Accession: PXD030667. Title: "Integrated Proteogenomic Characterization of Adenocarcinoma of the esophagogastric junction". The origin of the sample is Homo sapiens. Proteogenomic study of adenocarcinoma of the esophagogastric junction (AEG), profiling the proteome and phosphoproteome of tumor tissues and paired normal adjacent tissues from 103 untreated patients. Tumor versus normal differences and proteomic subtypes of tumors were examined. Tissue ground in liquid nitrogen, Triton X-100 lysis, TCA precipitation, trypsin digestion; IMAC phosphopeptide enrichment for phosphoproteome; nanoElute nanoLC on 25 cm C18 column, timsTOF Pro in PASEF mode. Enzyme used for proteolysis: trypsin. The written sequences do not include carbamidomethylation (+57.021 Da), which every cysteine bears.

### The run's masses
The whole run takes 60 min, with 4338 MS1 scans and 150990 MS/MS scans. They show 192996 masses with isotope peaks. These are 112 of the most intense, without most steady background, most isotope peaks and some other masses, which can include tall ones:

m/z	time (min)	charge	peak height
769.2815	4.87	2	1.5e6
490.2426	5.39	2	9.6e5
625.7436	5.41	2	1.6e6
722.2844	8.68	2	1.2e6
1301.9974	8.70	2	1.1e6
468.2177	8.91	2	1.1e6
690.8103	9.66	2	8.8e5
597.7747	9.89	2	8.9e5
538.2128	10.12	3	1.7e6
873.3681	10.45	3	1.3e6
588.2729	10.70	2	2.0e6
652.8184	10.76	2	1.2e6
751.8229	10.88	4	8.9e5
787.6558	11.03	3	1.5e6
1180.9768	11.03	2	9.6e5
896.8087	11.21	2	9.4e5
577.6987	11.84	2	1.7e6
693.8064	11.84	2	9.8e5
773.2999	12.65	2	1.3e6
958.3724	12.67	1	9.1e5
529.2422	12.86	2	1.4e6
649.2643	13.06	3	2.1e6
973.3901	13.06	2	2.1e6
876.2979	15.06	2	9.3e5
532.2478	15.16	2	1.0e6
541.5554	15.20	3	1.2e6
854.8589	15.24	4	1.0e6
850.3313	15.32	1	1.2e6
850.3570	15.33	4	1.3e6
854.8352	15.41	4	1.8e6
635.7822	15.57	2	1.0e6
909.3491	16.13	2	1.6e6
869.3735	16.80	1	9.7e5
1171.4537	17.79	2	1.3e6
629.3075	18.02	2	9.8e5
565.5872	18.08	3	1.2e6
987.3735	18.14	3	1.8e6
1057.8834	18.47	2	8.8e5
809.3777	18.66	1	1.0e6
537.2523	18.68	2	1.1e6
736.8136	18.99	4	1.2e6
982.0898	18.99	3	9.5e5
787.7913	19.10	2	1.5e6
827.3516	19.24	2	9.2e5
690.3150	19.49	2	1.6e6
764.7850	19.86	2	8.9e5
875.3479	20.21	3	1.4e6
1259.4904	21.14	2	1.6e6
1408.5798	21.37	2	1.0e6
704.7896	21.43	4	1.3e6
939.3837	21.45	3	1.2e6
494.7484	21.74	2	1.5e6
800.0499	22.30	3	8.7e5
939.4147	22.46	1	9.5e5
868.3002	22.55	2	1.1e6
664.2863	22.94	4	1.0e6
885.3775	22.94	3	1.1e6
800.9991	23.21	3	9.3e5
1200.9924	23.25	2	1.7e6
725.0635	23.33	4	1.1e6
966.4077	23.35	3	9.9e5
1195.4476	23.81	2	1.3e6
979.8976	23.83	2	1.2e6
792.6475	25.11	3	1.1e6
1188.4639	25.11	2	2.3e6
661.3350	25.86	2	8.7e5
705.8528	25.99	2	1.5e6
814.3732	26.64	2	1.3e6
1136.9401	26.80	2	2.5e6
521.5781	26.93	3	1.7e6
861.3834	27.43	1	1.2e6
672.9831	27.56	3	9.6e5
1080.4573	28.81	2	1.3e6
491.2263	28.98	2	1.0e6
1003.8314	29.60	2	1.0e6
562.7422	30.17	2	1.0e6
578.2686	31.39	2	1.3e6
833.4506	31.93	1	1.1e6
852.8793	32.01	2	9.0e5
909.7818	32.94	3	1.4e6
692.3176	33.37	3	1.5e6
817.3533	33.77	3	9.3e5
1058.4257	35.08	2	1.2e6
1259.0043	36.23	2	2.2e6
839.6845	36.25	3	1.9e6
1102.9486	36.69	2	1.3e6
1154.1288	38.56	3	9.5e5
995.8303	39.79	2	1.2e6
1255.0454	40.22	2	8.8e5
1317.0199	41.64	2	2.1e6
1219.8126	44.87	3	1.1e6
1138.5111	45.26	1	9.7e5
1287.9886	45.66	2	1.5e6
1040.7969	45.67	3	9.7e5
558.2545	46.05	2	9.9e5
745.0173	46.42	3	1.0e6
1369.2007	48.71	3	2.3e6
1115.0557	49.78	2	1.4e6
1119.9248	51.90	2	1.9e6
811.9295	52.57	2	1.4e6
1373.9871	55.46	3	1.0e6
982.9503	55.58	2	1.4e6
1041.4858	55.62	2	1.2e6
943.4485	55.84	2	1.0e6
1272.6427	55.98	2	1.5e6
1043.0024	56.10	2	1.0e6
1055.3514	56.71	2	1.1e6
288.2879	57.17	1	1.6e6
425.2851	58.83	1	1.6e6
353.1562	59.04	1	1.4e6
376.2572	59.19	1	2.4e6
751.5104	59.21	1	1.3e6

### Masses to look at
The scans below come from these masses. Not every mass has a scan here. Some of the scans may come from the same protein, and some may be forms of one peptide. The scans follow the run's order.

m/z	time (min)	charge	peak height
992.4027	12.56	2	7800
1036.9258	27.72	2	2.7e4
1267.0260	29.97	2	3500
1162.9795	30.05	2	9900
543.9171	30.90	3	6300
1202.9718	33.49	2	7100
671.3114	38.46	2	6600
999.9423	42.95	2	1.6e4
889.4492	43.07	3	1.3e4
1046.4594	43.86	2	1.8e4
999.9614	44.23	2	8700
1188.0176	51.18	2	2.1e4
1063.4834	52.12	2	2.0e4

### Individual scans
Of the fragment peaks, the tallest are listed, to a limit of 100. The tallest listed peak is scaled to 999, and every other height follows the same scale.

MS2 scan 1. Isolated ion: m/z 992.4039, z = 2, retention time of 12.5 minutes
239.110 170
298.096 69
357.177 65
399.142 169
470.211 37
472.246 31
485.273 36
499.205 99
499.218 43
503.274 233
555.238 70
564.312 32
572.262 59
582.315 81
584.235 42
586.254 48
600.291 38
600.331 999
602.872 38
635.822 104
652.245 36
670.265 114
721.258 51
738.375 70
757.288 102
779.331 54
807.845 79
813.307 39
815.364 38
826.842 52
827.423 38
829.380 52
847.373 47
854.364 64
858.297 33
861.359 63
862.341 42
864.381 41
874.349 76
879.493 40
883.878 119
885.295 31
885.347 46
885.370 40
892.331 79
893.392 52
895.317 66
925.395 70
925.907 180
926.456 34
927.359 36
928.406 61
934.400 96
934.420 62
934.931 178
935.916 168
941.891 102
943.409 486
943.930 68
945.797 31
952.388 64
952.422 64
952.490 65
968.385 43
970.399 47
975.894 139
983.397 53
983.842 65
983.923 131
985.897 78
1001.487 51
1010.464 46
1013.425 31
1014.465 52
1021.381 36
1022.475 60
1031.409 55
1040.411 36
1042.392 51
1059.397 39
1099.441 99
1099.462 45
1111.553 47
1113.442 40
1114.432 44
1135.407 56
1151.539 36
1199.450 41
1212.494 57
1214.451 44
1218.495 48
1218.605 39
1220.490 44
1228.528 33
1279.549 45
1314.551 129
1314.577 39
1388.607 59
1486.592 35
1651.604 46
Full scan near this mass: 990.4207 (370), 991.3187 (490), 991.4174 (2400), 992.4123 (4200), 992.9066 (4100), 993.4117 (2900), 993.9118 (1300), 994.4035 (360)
Call: THCVGDSQSSASS[+79.9663]PPATSK [80%] or THCVGDSQSSAS[+79.9663]SPPATSK [15%]
Same sequence; the site is what is uncertain.
From: Zinc finger protein 335 (ZNF335, Q9H4Z2)
Assignments (best match):
503.27: y5
600.33: y6 +P
854.36: y8 +SS[+79.9663]
925.40: y9 +A
1099.46: y11 +SS
1314.55: y13 +SQ
1486.59: y15 +GD
941.89: y18++ +HCV
239.11: b2 +TH
399.14: b3 +C
555.24: b5 +VG
670.27: b6 +D
757.29: b7 +S
885.35: b8 +Q
1059.40: b10 +SS
485.27: y5-H2O
582.32: y6-H2O
827.42: y9-H3PO4
1001.49: y11-H3PO4
1388.61: y15-H3PO4
652.25: b6-H2O
1042.39: b10-NH3
1113.44: b11-NH3
1199.45: b12-H2O
826.84: b17-H3PO4++
1031.41: a10
943.41: precursor-H3PO4++
983.40: precursor-H2O++
298.10: internal HC
357.18: internal PATS

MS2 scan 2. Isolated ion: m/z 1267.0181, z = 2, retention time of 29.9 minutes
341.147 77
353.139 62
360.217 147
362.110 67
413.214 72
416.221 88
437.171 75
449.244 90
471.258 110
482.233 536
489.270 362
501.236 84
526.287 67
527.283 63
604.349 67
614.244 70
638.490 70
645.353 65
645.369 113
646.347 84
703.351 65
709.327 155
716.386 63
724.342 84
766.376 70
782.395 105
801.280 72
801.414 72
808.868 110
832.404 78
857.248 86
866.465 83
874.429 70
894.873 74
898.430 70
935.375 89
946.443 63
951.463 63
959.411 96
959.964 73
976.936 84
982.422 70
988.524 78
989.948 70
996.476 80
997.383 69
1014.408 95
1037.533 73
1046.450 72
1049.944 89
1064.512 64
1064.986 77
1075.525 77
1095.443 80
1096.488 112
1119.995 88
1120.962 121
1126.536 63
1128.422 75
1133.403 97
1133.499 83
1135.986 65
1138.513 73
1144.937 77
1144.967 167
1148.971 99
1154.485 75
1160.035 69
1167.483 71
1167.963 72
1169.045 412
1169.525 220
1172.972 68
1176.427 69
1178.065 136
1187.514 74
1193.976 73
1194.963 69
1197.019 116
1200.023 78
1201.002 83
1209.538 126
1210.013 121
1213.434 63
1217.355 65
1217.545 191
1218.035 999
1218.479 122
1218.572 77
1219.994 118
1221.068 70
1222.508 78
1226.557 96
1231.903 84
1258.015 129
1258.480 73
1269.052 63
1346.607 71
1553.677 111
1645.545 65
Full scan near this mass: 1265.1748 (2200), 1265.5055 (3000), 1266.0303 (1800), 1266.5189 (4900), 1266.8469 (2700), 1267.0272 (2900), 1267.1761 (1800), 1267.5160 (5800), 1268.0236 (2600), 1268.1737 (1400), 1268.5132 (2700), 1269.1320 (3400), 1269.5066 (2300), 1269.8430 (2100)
Call: KSEHPESSLS[+79.9663]S[+79.9663]EEETAGVENVK [40%] or KSEHPESS[+79.9663]LSS[+79.9663]EEETAGVENVK [10%] or KSEHPES[+79.9663]SLSS[+79.9663]EEETAGVENVK [10%] or KSEHPES[+79.9663]S[+79.9663]LSSEEETAGVENVK [10%] or none of these [30%]
Same sequence; the site is what is uncertain.
From: Receptor-type tyrosine-protein phosphatase N2 (PTPRN2, Q92932), if the peptide is right
Assignments (best match):
360.22: y3 +NVK
489.27: y4 +E
645.35: y6 +GV
716.39: y7 +A
1075.53: y10 +EET
482.23: b4
1193.98: b21++
471.26: y4-H2O
1187.51: y11-NH3
1553.68: y14-H3PO4
1064.51: b10-H3PO4
1095.44: b20-H3PO4++
1144.97: b21-H3PO4++
1218.04: precursor-H3PO4++
1258.02: precursor-H2O++
1258.48: precursor-NH3++

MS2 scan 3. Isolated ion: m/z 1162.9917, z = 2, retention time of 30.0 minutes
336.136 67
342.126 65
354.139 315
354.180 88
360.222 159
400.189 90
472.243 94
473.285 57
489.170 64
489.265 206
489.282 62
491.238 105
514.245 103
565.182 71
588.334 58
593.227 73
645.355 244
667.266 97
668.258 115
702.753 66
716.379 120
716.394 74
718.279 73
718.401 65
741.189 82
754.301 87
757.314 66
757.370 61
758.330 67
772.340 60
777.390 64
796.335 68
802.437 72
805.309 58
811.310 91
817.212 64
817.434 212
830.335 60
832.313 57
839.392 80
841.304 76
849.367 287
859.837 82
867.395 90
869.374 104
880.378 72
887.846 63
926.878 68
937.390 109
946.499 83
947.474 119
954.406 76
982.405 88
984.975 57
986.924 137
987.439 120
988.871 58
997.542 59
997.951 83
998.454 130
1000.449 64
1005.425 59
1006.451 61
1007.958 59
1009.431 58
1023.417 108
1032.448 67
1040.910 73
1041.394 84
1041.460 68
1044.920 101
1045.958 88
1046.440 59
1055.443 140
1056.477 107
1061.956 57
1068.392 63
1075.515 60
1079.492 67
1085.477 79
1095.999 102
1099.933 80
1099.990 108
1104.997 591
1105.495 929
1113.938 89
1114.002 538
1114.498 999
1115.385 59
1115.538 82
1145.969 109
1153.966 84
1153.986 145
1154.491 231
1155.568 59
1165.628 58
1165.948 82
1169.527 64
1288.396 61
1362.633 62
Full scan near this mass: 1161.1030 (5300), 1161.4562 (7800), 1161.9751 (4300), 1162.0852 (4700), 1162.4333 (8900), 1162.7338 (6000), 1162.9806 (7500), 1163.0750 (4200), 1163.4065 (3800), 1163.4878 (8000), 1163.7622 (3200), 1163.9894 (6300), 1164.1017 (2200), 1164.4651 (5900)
Call: SEHPESSLSS[+79.9663]EEETAGVENVK [90%] or SEHPESSLS[+79.9663]SEEETAGVENVK [10%]
Same sequence; the site is what is uncertain.
From: Receptor-type tyrosine-protein phosphatase N2 (PTPRN2, Q92932)
Assignments (best match):
360.22: y3 +NVK
489.27: y4 +E
588.33: y5 +V
645.36: y6 +G
716.39: y7 +A
817.43: y8 +T
946.50: y9 +E
1075.52: y10 +E
354.14: b3 +SEH
667.27: b6 +PES
754.30: b7 +S
867.40: b8 +L
954.41: b9 +S
805.31: b14++
472.24: y4-NH3
1045.96: y19-H2O++
1046.44: y19-NH3++
336.14: b3-H2O
849.37: b8-H2O
839.39: a8
1114.00: precursor-H3PO4++
1153.99: precursor-H2O++
1154.49: precursor-NH3++
1114.50: precursor-H3PO4++ iso1

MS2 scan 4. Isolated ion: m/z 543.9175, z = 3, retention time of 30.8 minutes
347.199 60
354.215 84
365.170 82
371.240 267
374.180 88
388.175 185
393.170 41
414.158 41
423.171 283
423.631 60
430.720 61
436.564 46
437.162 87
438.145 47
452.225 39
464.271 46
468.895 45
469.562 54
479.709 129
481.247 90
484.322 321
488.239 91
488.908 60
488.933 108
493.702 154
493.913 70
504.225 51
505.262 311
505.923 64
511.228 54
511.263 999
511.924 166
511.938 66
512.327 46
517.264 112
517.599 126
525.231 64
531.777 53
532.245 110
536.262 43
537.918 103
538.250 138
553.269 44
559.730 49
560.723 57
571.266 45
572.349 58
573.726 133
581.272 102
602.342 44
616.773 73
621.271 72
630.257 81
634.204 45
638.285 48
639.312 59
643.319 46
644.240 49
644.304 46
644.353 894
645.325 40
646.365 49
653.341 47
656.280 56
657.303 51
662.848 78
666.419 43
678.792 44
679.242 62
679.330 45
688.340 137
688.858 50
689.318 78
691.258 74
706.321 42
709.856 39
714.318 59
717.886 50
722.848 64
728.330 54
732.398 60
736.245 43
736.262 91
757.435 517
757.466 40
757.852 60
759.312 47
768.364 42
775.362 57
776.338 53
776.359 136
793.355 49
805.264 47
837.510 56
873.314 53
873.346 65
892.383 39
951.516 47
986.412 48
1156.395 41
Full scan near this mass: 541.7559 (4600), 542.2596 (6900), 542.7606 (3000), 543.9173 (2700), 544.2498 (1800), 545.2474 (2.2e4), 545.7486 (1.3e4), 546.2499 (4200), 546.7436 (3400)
Call: PERS[+79.9663]EGHLCLPVR [99%]
From: NAD kinase 2, mitochondrial (NADK2, Q4G0N4)
Assignments:
371.24: y3 +PVR
484.32: y4 +L
644.35: y5 +C
757.44: y6 +L
951.52: y8 +GH
679.24: b5
736.26: b6 +G
873.31: b7 +H
437.16: b7++
986.41: b8 +L
493.70: b8++
573.73: b9++ +C
630.26: b10++ +L
678.79: b11++ +P
728.33: b12++ +V
354.22: y3-NH3
531.78: y9-H2O++
653.34: y11-H3PO4++
757.85: y12-H2O++
452.23: b4-H3PO4
581.27: b5-H3PO4
638.29: b6-H3PO4
775.36: b7-H3PO4
388.18: b7-H3PO4++
621.27: b10-H2O++
679.33: b12-H3PO4++
511.26: precursor-H3PO4+++
537.92: precursor-H2O+++
538.25: precursor-NH3+++

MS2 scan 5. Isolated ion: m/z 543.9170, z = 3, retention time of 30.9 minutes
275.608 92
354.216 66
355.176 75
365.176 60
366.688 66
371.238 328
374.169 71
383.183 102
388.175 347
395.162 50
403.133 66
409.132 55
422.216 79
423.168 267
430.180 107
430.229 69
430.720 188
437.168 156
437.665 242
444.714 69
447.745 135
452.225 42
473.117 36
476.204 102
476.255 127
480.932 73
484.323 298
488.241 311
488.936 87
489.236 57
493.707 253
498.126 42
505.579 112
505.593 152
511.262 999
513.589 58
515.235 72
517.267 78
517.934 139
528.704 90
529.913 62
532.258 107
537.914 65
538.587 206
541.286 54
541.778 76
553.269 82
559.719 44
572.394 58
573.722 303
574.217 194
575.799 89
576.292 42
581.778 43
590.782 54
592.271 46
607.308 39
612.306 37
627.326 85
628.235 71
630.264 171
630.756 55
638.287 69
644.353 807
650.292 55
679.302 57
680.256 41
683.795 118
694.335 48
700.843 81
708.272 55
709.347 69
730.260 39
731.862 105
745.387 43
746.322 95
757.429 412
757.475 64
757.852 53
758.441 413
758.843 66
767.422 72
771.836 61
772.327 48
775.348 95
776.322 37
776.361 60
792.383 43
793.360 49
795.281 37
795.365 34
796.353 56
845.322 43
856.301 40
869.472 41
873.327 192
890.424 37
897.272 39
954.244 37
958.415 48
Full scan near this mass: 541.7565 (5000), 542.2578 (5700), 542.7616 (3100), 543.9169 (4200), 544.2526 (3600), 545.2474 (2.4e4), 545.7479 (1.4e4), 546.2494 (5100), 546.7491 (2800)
The same precursor as scan 4 and at about the same time. Recurring here: that scan's b7++, b8++, b9++, b10++, y3, y4, y5 and y6.
Call: PERS[+79.9663]EGHLCLPVR [99%]
From: NAD kinase 2, mitochondrial (NADK2, Q4G0N4)
Assignments:
371.24: y3 +PVR
484.32: y4 +L
644.35: y5 +C
757.43: y6 +L
447.75: y7++ +H
476.26: y8++ +G
275.61: b4++
873.33: b7 +EGH
437.17: b7++
493.71: b8++ +L
573.72: b9++ +C
630.26: b10++ +L
354.22: y3-NH3
627.33: y5-NH3
757.85: y12-H2O++
452.23: b4-H3PO4
638.29: b6-H3PO4
775.35: b7-H3PO4
856.30: b7-NH3
388.18: b7-H3PO4++
444.71: b8-H3PO4++
511.26: precursor-H3PO4+++
537.91: precursor-H2O+++

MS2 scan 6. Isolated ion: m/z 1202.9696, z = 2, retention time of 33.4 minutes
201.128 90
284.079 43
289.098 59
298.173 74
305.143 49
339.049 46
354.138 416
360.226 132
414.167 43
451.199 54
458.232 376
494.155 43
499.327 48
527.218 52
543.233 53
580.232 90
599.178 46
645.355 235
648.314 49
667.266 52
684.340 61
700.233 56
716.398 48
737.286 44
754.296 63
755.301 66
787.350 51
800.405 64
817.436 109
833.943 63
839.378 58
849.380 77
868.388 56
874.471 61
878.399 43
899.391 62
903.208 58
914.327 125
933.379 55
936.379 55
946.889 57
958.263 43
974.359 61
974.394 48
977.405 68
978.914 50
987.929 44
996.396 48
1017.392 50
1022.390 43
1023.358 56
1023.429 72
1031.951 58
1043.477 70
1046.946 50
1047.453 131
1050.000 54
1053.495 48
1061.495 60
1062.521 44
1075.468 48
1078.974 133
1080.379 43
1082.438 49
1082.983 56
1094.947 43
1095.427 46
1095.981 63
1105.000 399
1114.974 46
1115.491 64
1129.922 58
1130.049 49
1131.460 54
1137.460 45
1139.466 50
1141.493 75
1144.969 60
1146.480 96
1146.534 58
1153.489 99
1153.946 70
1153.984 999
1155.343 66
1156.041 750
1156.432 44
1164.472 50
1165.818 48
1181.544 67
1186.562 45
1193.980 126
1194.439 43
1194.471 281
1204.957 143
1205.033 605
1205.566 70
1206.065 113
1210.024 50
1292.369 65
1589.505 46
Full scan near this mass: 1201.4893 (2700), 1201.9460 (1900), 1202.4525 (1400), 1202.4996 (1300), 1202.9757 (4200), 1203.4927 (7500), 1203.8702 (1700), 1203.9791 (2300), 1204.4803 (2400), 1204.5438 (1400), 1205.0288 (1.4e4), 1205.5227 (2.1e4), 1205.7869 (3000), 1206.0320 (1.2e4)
Compared with scan 3, this peptide measures about 79.96 Da heavier. Shared peaks include scan 3's b3, b6, b7, y3, y6, y7 and y8.
Call: SEHPESSLS[+79.9663]S[+79.9663]EEETAGVENVK [65%] or SEHPESSLSS[+79.9663]EEET[+79.9663]AGVENVK [10%] or SEHPESS[+79.9663]LSS[+79.9663]EEETAGVENVK [5%] or SEHPESSLS[+79.9663]SEEET[+79.9663]AGVENVK [5%]
Same sequence; the site is what is uncertain.
From: Receptor-type tyrosine-protein phosphatase N2 (PTPRN2, Q92932)
Assignments (best match):
360.23: y3 +NVK
645.36: y6 +GVE
716.40: y7 +A
817.44: y8 +T
1094.95: y19++
354.14: b3 +SEH
451.20: b4 +P
580.23: b5 +E
667.27: b6 +S
754.30: b7 +S
1023.36: b18++
1080.38: b19++ +N
1129.92: b20++ +V
800.41: y8-NH3
1186.56: y11-H2O
977.41: y18-H3PO4++
1017.39: y18-H2O++
849.38: b8-H2O
974.39: b18-H3PO4++
1153.98: precursor-H3PO4++
1193.98: precursor-H2O++
1194.47: precursor-NH3++

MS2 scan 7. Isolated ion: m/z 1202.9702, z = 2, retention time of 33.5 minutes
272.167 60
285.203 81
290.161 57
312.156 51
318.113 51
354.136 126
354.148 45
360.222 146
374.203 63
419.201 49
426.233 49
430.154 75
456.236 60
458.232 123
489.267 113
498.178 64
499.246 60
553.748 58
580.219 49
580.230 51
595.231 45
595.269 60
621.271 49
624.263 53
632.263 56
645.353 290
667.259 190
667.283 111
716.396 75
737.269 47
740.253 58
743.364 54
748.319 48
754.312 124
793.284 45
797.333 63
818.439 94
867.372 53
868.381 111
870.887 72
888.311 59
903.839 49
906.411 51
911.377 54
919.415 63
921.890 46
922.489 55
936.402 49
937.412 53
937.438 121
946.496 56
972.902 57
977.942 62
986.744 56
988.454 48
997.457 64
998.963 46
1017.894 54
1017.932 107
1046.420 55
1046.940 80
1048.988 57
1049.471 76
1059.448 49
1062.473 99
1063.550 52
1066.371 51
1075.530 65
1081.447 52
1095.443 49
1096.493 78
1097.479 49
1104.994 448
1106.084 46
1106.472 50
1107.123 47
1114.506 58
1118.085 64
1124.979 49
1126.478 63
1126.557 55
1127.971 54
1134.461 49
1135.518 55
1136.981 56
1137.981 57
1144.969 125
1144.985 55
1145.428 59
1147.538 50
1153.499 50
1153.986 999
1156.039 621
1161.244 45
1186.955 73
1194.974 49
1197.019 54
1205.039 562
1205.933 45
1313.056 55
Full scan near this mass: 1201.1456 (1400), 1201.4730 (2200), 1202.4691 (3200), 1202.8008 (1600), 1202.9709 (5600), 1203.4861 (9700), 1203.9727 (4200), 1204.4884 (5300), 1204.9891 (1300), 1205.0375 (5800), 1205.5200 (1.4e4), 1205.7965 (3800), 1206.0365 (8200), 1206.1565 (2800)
Compared with scan 3, this peptide measures about 79.96 Da heavier. Recurring here: scan 3's b6, b7, y3, y4, y6, y7, y9 and y10.
Call: SEHPESSLS[+79.9663]S[+79.9663]EEETAGVENVK [80%] or SEHPESS[+79.9663]LSS[+79.9663]EEETAGVENVK [5%]
Same sequence; the site is what is uncertain.
From: Receptor-type tyrosine-protein phosphatase N2 (PTPRN2, Q92932)
Assignments (best match):
360.22: y3 +NVK
489.27: y4 +E
645.35: y6 +GV
716.40: y7 +A
946.50: y9 +ET
1075.53: y10 +E
354.14: b3 +SEH
580.23: b5 +PE
667.26: b6 +S
754.31: b7 +S
867.37: b8 +L
1017.89: y18-NH3++
936.40: b9-H3PO4
1153.99: precursor-H3PO4++
937.41: b9-H3PO4 iso1

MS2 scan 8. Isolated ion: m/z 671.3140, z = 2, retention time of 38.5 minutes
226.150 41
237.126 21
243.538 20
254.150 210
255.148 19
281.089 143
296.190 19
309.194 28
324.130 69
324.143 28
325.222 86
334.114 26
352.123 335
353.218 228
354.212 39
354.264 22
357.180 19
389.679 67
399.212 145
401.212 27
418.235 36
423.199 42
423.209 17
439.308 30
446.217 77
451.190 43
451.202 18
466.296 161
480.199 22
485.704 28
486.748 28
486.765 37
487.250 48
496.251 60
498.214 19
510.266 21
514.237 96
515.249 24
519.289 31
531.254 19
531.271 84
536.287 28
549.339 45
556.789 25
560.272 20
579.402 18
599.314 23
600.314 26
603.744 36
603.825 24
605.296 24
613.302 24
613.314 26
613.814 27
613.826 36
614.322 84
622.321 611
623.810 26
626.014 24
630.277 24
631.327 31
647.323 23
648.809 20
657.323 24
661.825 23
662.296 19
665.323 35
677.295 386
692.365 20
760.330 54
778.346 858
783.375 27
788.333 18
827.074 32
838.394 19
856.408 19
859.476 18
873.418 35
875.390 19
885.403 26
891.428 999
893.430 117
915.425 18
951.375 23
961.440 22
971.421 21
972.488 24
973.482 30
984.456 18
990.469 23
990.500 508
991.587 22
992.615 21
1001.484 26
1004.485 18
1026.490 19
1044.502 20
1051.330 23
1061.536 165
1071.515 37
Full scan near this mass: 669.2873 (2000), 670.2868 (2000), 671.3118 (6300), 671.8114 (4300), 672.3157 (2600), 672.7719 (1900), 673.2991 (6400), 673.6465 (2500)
Call: S[+79.9663]LAVLTYDHSR [99%]
From: Receptor-type tyrosine-protein phosphatase N2 (PTPRN2, Q92932)
Assignments:
399.21: y3 +HSR
514.24: y4 +D
677.30: y5 +Y
778.35: y6 +T
389.68: y6++
891.43: y7 +L
446.22: y7++
990.50: y8 +V
1061.54: y9 +A
531.27: y9++
281.09: b2 +S[+79.9663]L
352.12: b3 +A
451.19: b4 +V
665.32: b6 +LT
760.33: y6-H2O
873.42: y7-H2O
972.49: y8-H2O
973.48: y8-NH3
486.75: y8-H2O++
1044.50: y9-NH3
254.15: b3-H3PO4
334.11: b3-H2O
353.22: b4-H3PO4
466.30: b5-H3PO4
647.32: b6-H2O
324.13: a3
423.20: a4
622.32: precursor-H3PO4++
662.30: precursor-H2O++

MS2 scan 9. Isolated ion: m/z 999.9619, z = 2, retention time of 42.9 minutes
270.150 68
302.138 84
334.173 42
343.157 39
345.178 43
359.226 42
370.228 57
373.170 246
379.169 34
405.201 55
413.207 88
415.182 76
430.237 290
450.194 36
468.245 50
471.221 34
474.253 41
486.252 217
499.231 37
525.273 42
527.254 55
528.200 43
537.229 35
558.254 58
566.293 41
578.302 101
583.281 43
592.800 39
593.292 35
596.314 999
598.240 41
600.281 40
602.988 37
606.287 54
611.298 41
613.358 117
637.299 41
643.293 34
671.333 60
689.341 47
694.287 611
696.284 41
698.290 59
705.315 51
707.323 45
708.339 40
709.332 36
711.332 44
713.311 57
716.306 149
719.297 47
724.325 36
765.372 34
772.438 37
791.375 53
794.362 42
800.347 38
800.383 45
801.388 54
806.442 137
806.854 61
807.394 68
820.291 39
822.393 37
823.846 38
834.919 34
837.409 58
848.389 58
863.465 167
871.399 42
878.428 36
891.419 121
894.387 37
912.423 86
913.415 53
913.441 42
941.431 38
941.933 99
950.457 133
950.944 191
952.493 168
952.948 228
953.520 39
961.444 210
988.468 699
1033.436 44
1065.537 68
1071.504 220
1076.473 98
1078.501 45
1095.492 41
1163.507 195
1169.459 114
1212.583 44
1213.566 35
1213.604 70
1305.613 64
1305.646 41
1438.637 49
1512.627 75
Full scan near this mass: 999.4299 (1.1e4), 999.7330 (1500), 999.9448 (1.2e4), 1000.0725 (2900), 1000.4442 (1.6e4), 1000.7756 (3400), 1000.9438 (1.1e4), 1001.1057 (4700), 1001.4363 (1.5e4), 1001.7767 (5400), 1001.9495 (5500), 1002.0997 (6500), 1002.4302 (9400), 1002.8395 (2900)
Call: ISSVSSQFSDGPIPS[+79.9663]PSAR [98%]
From: Receptor-type tyrosine-protein phosphatase N2 (PTPRN2, Q92932)
Assignments:
430.24: y4
694.29: y6 +PS[+79.9663]
961.44: y9 +GPI
1076.47: y10 +D
1163.51: y11 +S
1438.64: y13 +QF
806.85: y15++ +SS
474.25: b5
689.34: b7 +SQ
1095.49: b11
1305.65: b13 +PI
413.21: y4-NH3
596.31: y6-H3PO4
806.44: y8-H3PO4
863.47: y9-H3PO4
1065.54: y11-H3PO4
1212.58: y12-H3PO4
807.39: y16-H3PO4++
270.15: b3-H2O
671.33: b7-H2O
450.19: internal SSQF

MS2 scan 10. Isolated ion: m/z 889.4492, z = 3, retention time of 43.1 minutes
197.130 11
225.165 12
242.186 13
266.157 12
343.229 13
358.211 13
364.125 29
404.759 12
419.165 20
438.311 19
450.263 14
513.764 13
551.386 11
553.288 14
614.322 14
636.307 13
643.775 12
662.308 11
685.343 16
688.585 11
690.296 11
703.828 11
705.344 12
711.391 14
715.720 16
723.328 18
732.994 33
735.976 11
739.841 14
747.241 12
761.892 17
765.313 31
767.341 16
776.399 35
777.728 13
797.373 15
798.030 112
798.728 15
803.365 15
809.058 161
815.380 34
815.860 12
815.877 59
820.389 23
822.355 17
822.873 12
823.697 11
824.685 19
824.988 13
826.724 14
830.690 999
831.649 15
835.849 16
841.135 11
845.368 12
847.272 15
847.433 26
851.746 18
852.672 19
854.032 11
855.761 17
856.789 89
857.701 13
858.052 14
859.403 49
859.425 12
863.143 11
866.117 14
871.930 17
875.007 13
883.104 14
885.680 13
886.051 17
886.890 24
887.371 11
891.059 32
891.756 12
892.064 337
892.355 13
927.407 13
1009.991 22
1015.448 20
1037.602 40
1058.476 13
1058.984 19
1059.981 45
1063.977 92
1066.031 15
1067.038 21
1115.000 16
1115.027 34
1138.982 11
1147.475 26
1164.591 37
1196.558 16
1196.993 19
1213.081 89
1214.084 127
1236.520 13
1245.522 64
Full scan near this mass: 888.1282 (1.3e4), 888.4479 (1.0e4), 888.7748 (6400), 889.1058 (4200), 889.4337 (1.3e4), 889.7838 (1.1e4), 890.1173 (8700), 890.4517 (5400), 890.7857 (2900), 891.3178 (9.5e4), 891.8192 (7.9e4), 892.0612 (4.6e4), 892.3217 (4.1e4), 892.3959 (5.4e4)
Call: LKPVIGVNTDPERS[+79.9663]EGHLCLPVR [60%] or none of these [40%]
From: NAD kinase 2, mitochondrial (NADK2, Q4G0N4), if the peptide is right
Assignments:
815.38: y13++
1058.48: y18++
1115.03: y19++ +I
1213.08: y21++ +PV
809.06: y21+++
242.19: b2 +LK
438.31: b4 +PV
551.39: b5 +I
1037.60: b10
1066.03: y19-H3PO4++
856.79: precursor-H3PO4+++
815.88: y13++ iso1
1058.98: y18++ iso1

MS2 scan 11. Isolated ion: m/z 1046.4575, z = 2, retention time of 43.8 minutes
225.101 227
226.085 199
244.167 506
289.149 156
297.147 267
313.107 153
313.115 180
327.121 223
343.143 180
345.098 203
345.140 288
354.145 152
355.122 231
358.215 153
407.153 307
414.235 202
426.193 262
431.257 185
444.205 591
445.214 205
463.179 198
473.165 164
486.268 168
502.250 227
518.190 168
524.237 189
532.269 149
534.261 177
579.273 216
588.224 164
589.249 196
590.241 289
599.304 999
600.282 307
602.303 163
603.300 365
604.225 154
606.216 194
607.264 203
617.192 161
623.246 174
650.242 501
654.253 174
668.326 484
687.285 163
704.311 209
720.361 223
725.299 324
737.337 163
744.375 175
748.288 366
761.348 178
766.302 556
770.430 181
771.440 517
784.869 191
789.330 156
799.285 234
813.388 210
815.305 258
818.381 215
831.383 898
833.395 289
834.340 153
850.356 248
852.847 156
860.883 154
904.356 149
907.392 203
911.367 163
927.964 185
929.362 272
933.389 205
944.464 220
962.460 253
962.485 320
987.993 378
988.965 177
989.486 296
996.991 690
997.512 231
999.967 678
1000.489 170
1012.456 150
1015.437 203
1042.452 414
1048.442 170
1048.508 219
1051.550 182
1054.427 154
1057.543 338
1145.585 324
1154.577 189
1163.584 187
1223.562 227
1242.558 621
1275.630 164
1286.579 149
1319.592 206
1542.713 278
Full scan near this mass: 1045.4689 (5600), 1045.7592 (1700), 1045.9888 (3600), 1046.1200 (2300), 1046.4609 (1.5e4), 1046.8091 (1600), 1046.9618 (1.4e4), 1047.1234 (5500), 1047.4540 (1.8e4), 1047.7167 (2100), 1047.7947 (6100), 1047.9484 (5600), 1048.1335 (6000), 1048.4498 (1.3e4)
Call: VTNEYNESLLYS[+79.9663]PEEPK [99%]
From: NAD kinase 2, mitochondrial (NADK2, Q4G0N4)
Assignments:
244.17: y2 +PK
502.25: y4 +EE
599.30: y5 +P
766.30: y6 +S[+79.9663]
929.36: y7 +Y
1042.45: y8 +L
1242.56: y10 +SL
444.21: b4
607.26: b5 +Y
850.36: b7 +NE
668.33: y6-H3PO4
748.29: y6-H2O
831.38: y7-H3PO4
911.37: y7-H2O
944.46: y8-H3PO4
1057.54: y9-H3PO4
426.19: b4-H2O
590.24: b5-NH3
579.27: a5
345.14: internal TNE
407.15: internal NEY

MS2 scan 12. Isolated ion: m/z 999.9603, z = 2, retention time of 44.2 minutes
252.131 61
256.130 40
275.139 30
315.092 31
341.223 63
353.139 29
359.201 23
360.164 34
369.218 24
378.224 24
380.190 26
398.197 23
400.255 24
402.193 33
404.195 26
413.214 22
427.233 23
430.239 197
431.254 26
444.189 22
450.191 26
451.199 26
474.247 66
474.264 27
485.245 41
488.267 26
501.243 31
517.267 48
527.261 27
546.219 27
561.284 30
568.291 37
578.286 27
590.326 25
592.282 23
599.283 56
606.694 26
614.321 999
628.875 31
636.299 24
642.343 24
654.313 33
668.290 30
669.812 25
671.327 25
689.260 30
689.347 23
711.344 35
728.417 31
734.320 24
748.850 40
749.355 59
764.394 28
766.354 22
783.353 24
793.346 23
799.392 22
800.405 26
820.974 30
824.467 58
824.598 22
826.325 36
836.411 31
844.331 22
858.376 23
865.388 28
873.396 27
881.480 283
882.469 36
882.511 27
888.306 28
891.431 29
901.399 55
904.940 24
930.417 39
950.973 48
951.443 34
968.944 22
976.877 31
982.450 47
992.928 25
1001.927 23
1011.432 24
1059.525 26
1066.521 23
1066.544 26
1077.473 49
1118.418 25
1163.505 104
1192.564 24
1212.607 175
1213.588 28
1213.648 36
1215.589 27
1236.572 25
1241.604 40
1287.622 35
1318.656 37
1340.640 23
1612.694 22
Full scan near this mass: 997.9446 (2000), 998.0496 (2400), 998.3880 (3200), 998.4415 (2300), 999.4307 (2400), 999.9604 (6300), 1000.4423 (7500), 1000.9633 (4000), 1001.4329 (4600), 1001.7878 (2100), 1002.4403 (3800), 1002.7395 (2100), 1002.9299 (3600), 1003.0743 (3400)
The same precursor as scan 9. A modification may sit on another residue here, which would move the fragments between the two sites. Shared peaks include scan 9's b5, b7, y4 and y11.
Call: ISSVSSQFS[+79.9663]DGPIPSPSAR [99%]
From: Receptor-type tyrosine-protein phosphatase N2 (PTPRN2, Q92932)
Assignments:
430.24: y4
517.27: y5 +S
614.32: y6 +P
824.47: y8 +PI
881.48: y9 +G
1163.51: y11 +S[+79.9663]D
1612.69: y15
474.26: b5
561.28: b6 +S
689.35: b7 +Q
836.41: b8 +F
1118.42: b10 +S[+79.9663]D
413.21: y4-NH3
1212.61: y12-H3PO4
1340.64: y13-H3PO4
369.22: b4-H2O
671.33: b7-H2O
1077.47: b11-H3PO4
1287.62: b13-H3PO4
950.97: precursor-H3PO4++
256.13: internal PSA

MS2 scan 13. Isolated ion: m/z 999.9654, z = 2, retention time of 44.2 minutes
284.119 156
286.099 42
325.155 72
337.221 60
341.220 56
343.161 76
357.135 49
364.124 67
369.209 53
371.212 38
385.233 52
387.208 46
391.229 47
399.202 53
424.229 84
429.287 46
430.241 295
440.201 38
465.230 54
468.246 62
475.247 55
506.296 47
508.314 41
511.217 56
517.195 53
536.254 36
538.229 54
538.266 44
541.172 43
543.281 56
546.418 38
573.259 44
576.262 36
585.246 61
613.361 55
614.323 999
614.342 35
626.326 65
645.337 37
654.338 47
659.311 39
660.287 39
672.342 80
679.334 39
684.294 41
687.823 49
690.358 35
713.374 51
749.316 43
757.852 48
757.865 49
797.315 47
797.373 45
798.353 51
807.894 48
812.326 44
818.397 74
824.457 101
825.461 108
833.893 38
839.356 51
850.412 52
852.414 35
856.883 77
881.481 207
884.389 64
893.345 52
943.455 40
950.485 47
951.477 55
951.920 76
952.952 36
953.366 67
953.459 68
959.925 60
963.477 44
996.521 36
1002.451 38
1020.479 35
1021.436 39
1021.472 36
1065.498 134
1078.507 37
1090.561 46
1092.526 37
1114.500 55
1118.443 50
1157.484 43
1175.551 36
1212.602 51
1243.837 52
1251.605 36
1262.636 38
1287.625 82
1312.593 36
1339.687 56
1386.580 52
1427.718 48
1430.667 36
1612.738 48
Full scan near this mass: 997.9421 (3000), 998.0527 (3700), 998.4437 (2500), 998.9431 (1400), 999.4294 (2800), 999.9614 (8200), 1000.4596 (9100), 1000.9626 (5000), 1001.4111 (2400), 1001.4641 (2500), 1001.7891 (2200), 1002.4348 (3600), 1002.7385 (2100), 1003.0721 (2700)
Same precursor as scan 12 and at about the same time. Shared peaks include that scan's b10, y4, y6, y8 and y9.
Call: ISSVSSQFS[+79.9663]DGPIPSPSAR [55%] or ISSVSS[+79.9663]QFSDGPIPSPSAR [20%] or ISSVS[+79.9663]SQFSDGPIPSPSAR [10%]
Same sequence; the site is what is uncertain.
From: Receptor-type tyrosine-protein phosphatase N2 (PTPRN2, Q92932)
Assignments (best match):
430.24: y4
614.32: y6 +PS
824.46: y8 +PI
881.48: y9 +G
996.52: y10 +D
1118.44: b10
573.26: y11-H2O++
1212.60: y12-H3PO4
1427.72: y14-H3PO4
757.87: y15-H3PO4++
798.35: y15-NH3++
369.21: b4-H2O
543.28: b6-H2O
818.40: b8-H2O
1020.48: b10-H3PO4
1287.63: b13-H3PO4
343.16: internal SPSA

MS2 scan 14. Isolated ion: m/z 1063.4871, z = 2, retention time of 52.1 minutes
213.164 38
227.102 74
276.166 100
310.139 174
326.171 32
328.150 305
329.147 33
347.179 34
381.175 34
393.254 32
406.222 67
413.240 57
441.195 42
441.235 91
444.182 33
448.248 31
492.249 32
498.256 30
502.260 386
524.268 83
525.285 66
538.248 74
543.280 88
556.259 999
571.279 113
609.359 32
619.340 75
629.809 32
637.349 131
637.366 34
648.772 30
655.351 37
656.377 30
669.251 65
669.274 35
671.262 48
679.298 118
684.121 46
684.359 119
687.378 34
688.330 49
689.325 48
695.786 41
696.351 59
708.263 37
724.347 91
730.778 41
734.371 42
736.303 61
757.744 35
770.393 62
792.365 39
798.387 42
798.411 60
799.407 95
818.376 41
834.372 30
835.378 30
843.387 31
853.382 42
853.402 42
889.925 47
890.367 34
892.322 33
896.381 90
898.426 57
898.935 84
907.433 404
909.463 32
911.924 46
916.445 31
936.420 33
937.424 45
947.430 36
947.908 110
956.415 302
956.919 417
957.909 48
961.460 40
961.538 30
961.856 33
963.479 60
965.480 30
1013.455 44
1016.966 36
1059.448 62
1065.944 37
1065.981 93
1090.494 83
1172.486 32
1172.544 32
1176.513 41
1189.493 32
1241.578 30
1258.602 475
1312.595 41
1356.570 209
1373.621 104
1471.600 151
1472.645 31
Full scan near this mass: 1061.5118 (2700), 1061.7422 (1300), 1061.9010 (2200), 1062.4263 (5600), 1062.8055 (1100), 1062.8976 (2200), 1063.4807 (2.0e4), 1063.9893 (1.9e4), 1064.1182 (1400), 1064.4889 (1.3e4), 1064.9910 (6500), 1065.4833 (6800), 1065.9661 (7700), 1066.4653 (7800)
Call: TLPETLDPAEYNIS[+79.9663]PETR [99%]
From: NADH dehydrogenase [ubiquinone] 1 beta subcomplex subunit 4 (NDUFB4, O95168)
Assignments:
276.17: y2 +TR
502.26: y4 +PE
669.25: y5 +S[+79.9663]
896.38: y7 +NI
1059.45: y8 +Y
1356.57: y11 +PAE
1471.60: y12 +D
736.30: y12++
956.42: y16++
441.24: b4
655.35: b6 +TL
770.39: b7 +D
571.28: y5-H3PO4
684.36: y6-H3PO4
798.41: y7-H3PO4
961.46: y8-H3PO4
1090.49: y9-H3PO4
1258.60: y11-H3PO4
629.81: y11-H3PO4++
1373.62: y12-H3PO4
834.37: y14-H2O++
907.43: y16-H3PO4++
947.43: y16-H2O++
947.91: y16-NH3++
524.27: b5-H2O
637.35: b6-H2O
413.24: a4
310.14: internal PET-H2O
326.17: internal LDP
328.15: internal PET
556.26: internal PETLD
688.33: internal PAEYNI
956.92: y16++ iso1

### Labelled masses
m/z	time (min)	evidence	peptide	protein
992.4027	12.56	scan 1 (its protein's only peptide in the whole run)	THCVGDSQSSASS[+79.9663]PPATSK (site uncertain)	ZNF335 (rests on one peptide)
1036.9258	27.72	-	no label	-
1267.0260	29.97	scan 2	KSEHPESSLS[+79.9663]S[+79.9663]EEETAGVENVK (only a guess)	PTPRN2, if the peptide is right
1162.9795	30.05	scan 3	SEHPESSLSS[+79.9663]EEETAGVENVK (site uncertain)	PTPRN2
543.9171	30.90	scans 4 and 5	PERS[+79.9663]EGHLCLPVR	NADK2
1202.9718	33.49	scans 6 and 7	SEHPESSLS[+79.9663]S[+79.9663]EEETAGVENVK (site uncertain)	PTPRN2
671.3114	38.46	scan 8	S[+79.9663]LAVLTYDHSR	PTPRN2
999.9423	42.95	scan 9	ISSVSSQFSDGPIPS[+79.9663]PSAR	PTPRN2
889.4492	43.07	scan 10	LKPVIGVNTDPERS[+79.9663]EGHLCLPVR (uncertain)	NADK2, if the peptide is right
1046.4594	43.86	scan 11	VTNEYNESLLYS[+79.9663]PEEPK	NADK2
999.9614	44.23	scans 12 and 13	ISSVSSQFS[+79.9663]DGPIPSPSAR	PTPRN2
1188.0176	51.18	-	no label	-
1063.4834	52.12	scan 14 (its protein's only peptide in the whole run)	TLPETLDPAEYNIS[+79.9663]PETR	NDUFB4 (rests on one peptide)

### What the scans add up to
- Scans 3, 6, 7, 8, 9, 12 and 13: 3 peptides of Receptor-type tyrosine-protein phosphatase N2 (PTPRN2, Q92932). These scans cover residues 428-448, 690-708 and 776-786 of its 1015 residues. Scan 2 may belong here too.
- Scans 4, 5 and 11: 2 peptides of NAD kinase 2, mitochondrial (NADK2, Q4G0N4). These scans cover residues 185-197 and 356-372 of its 442 residues. Scan 10 may belong here too.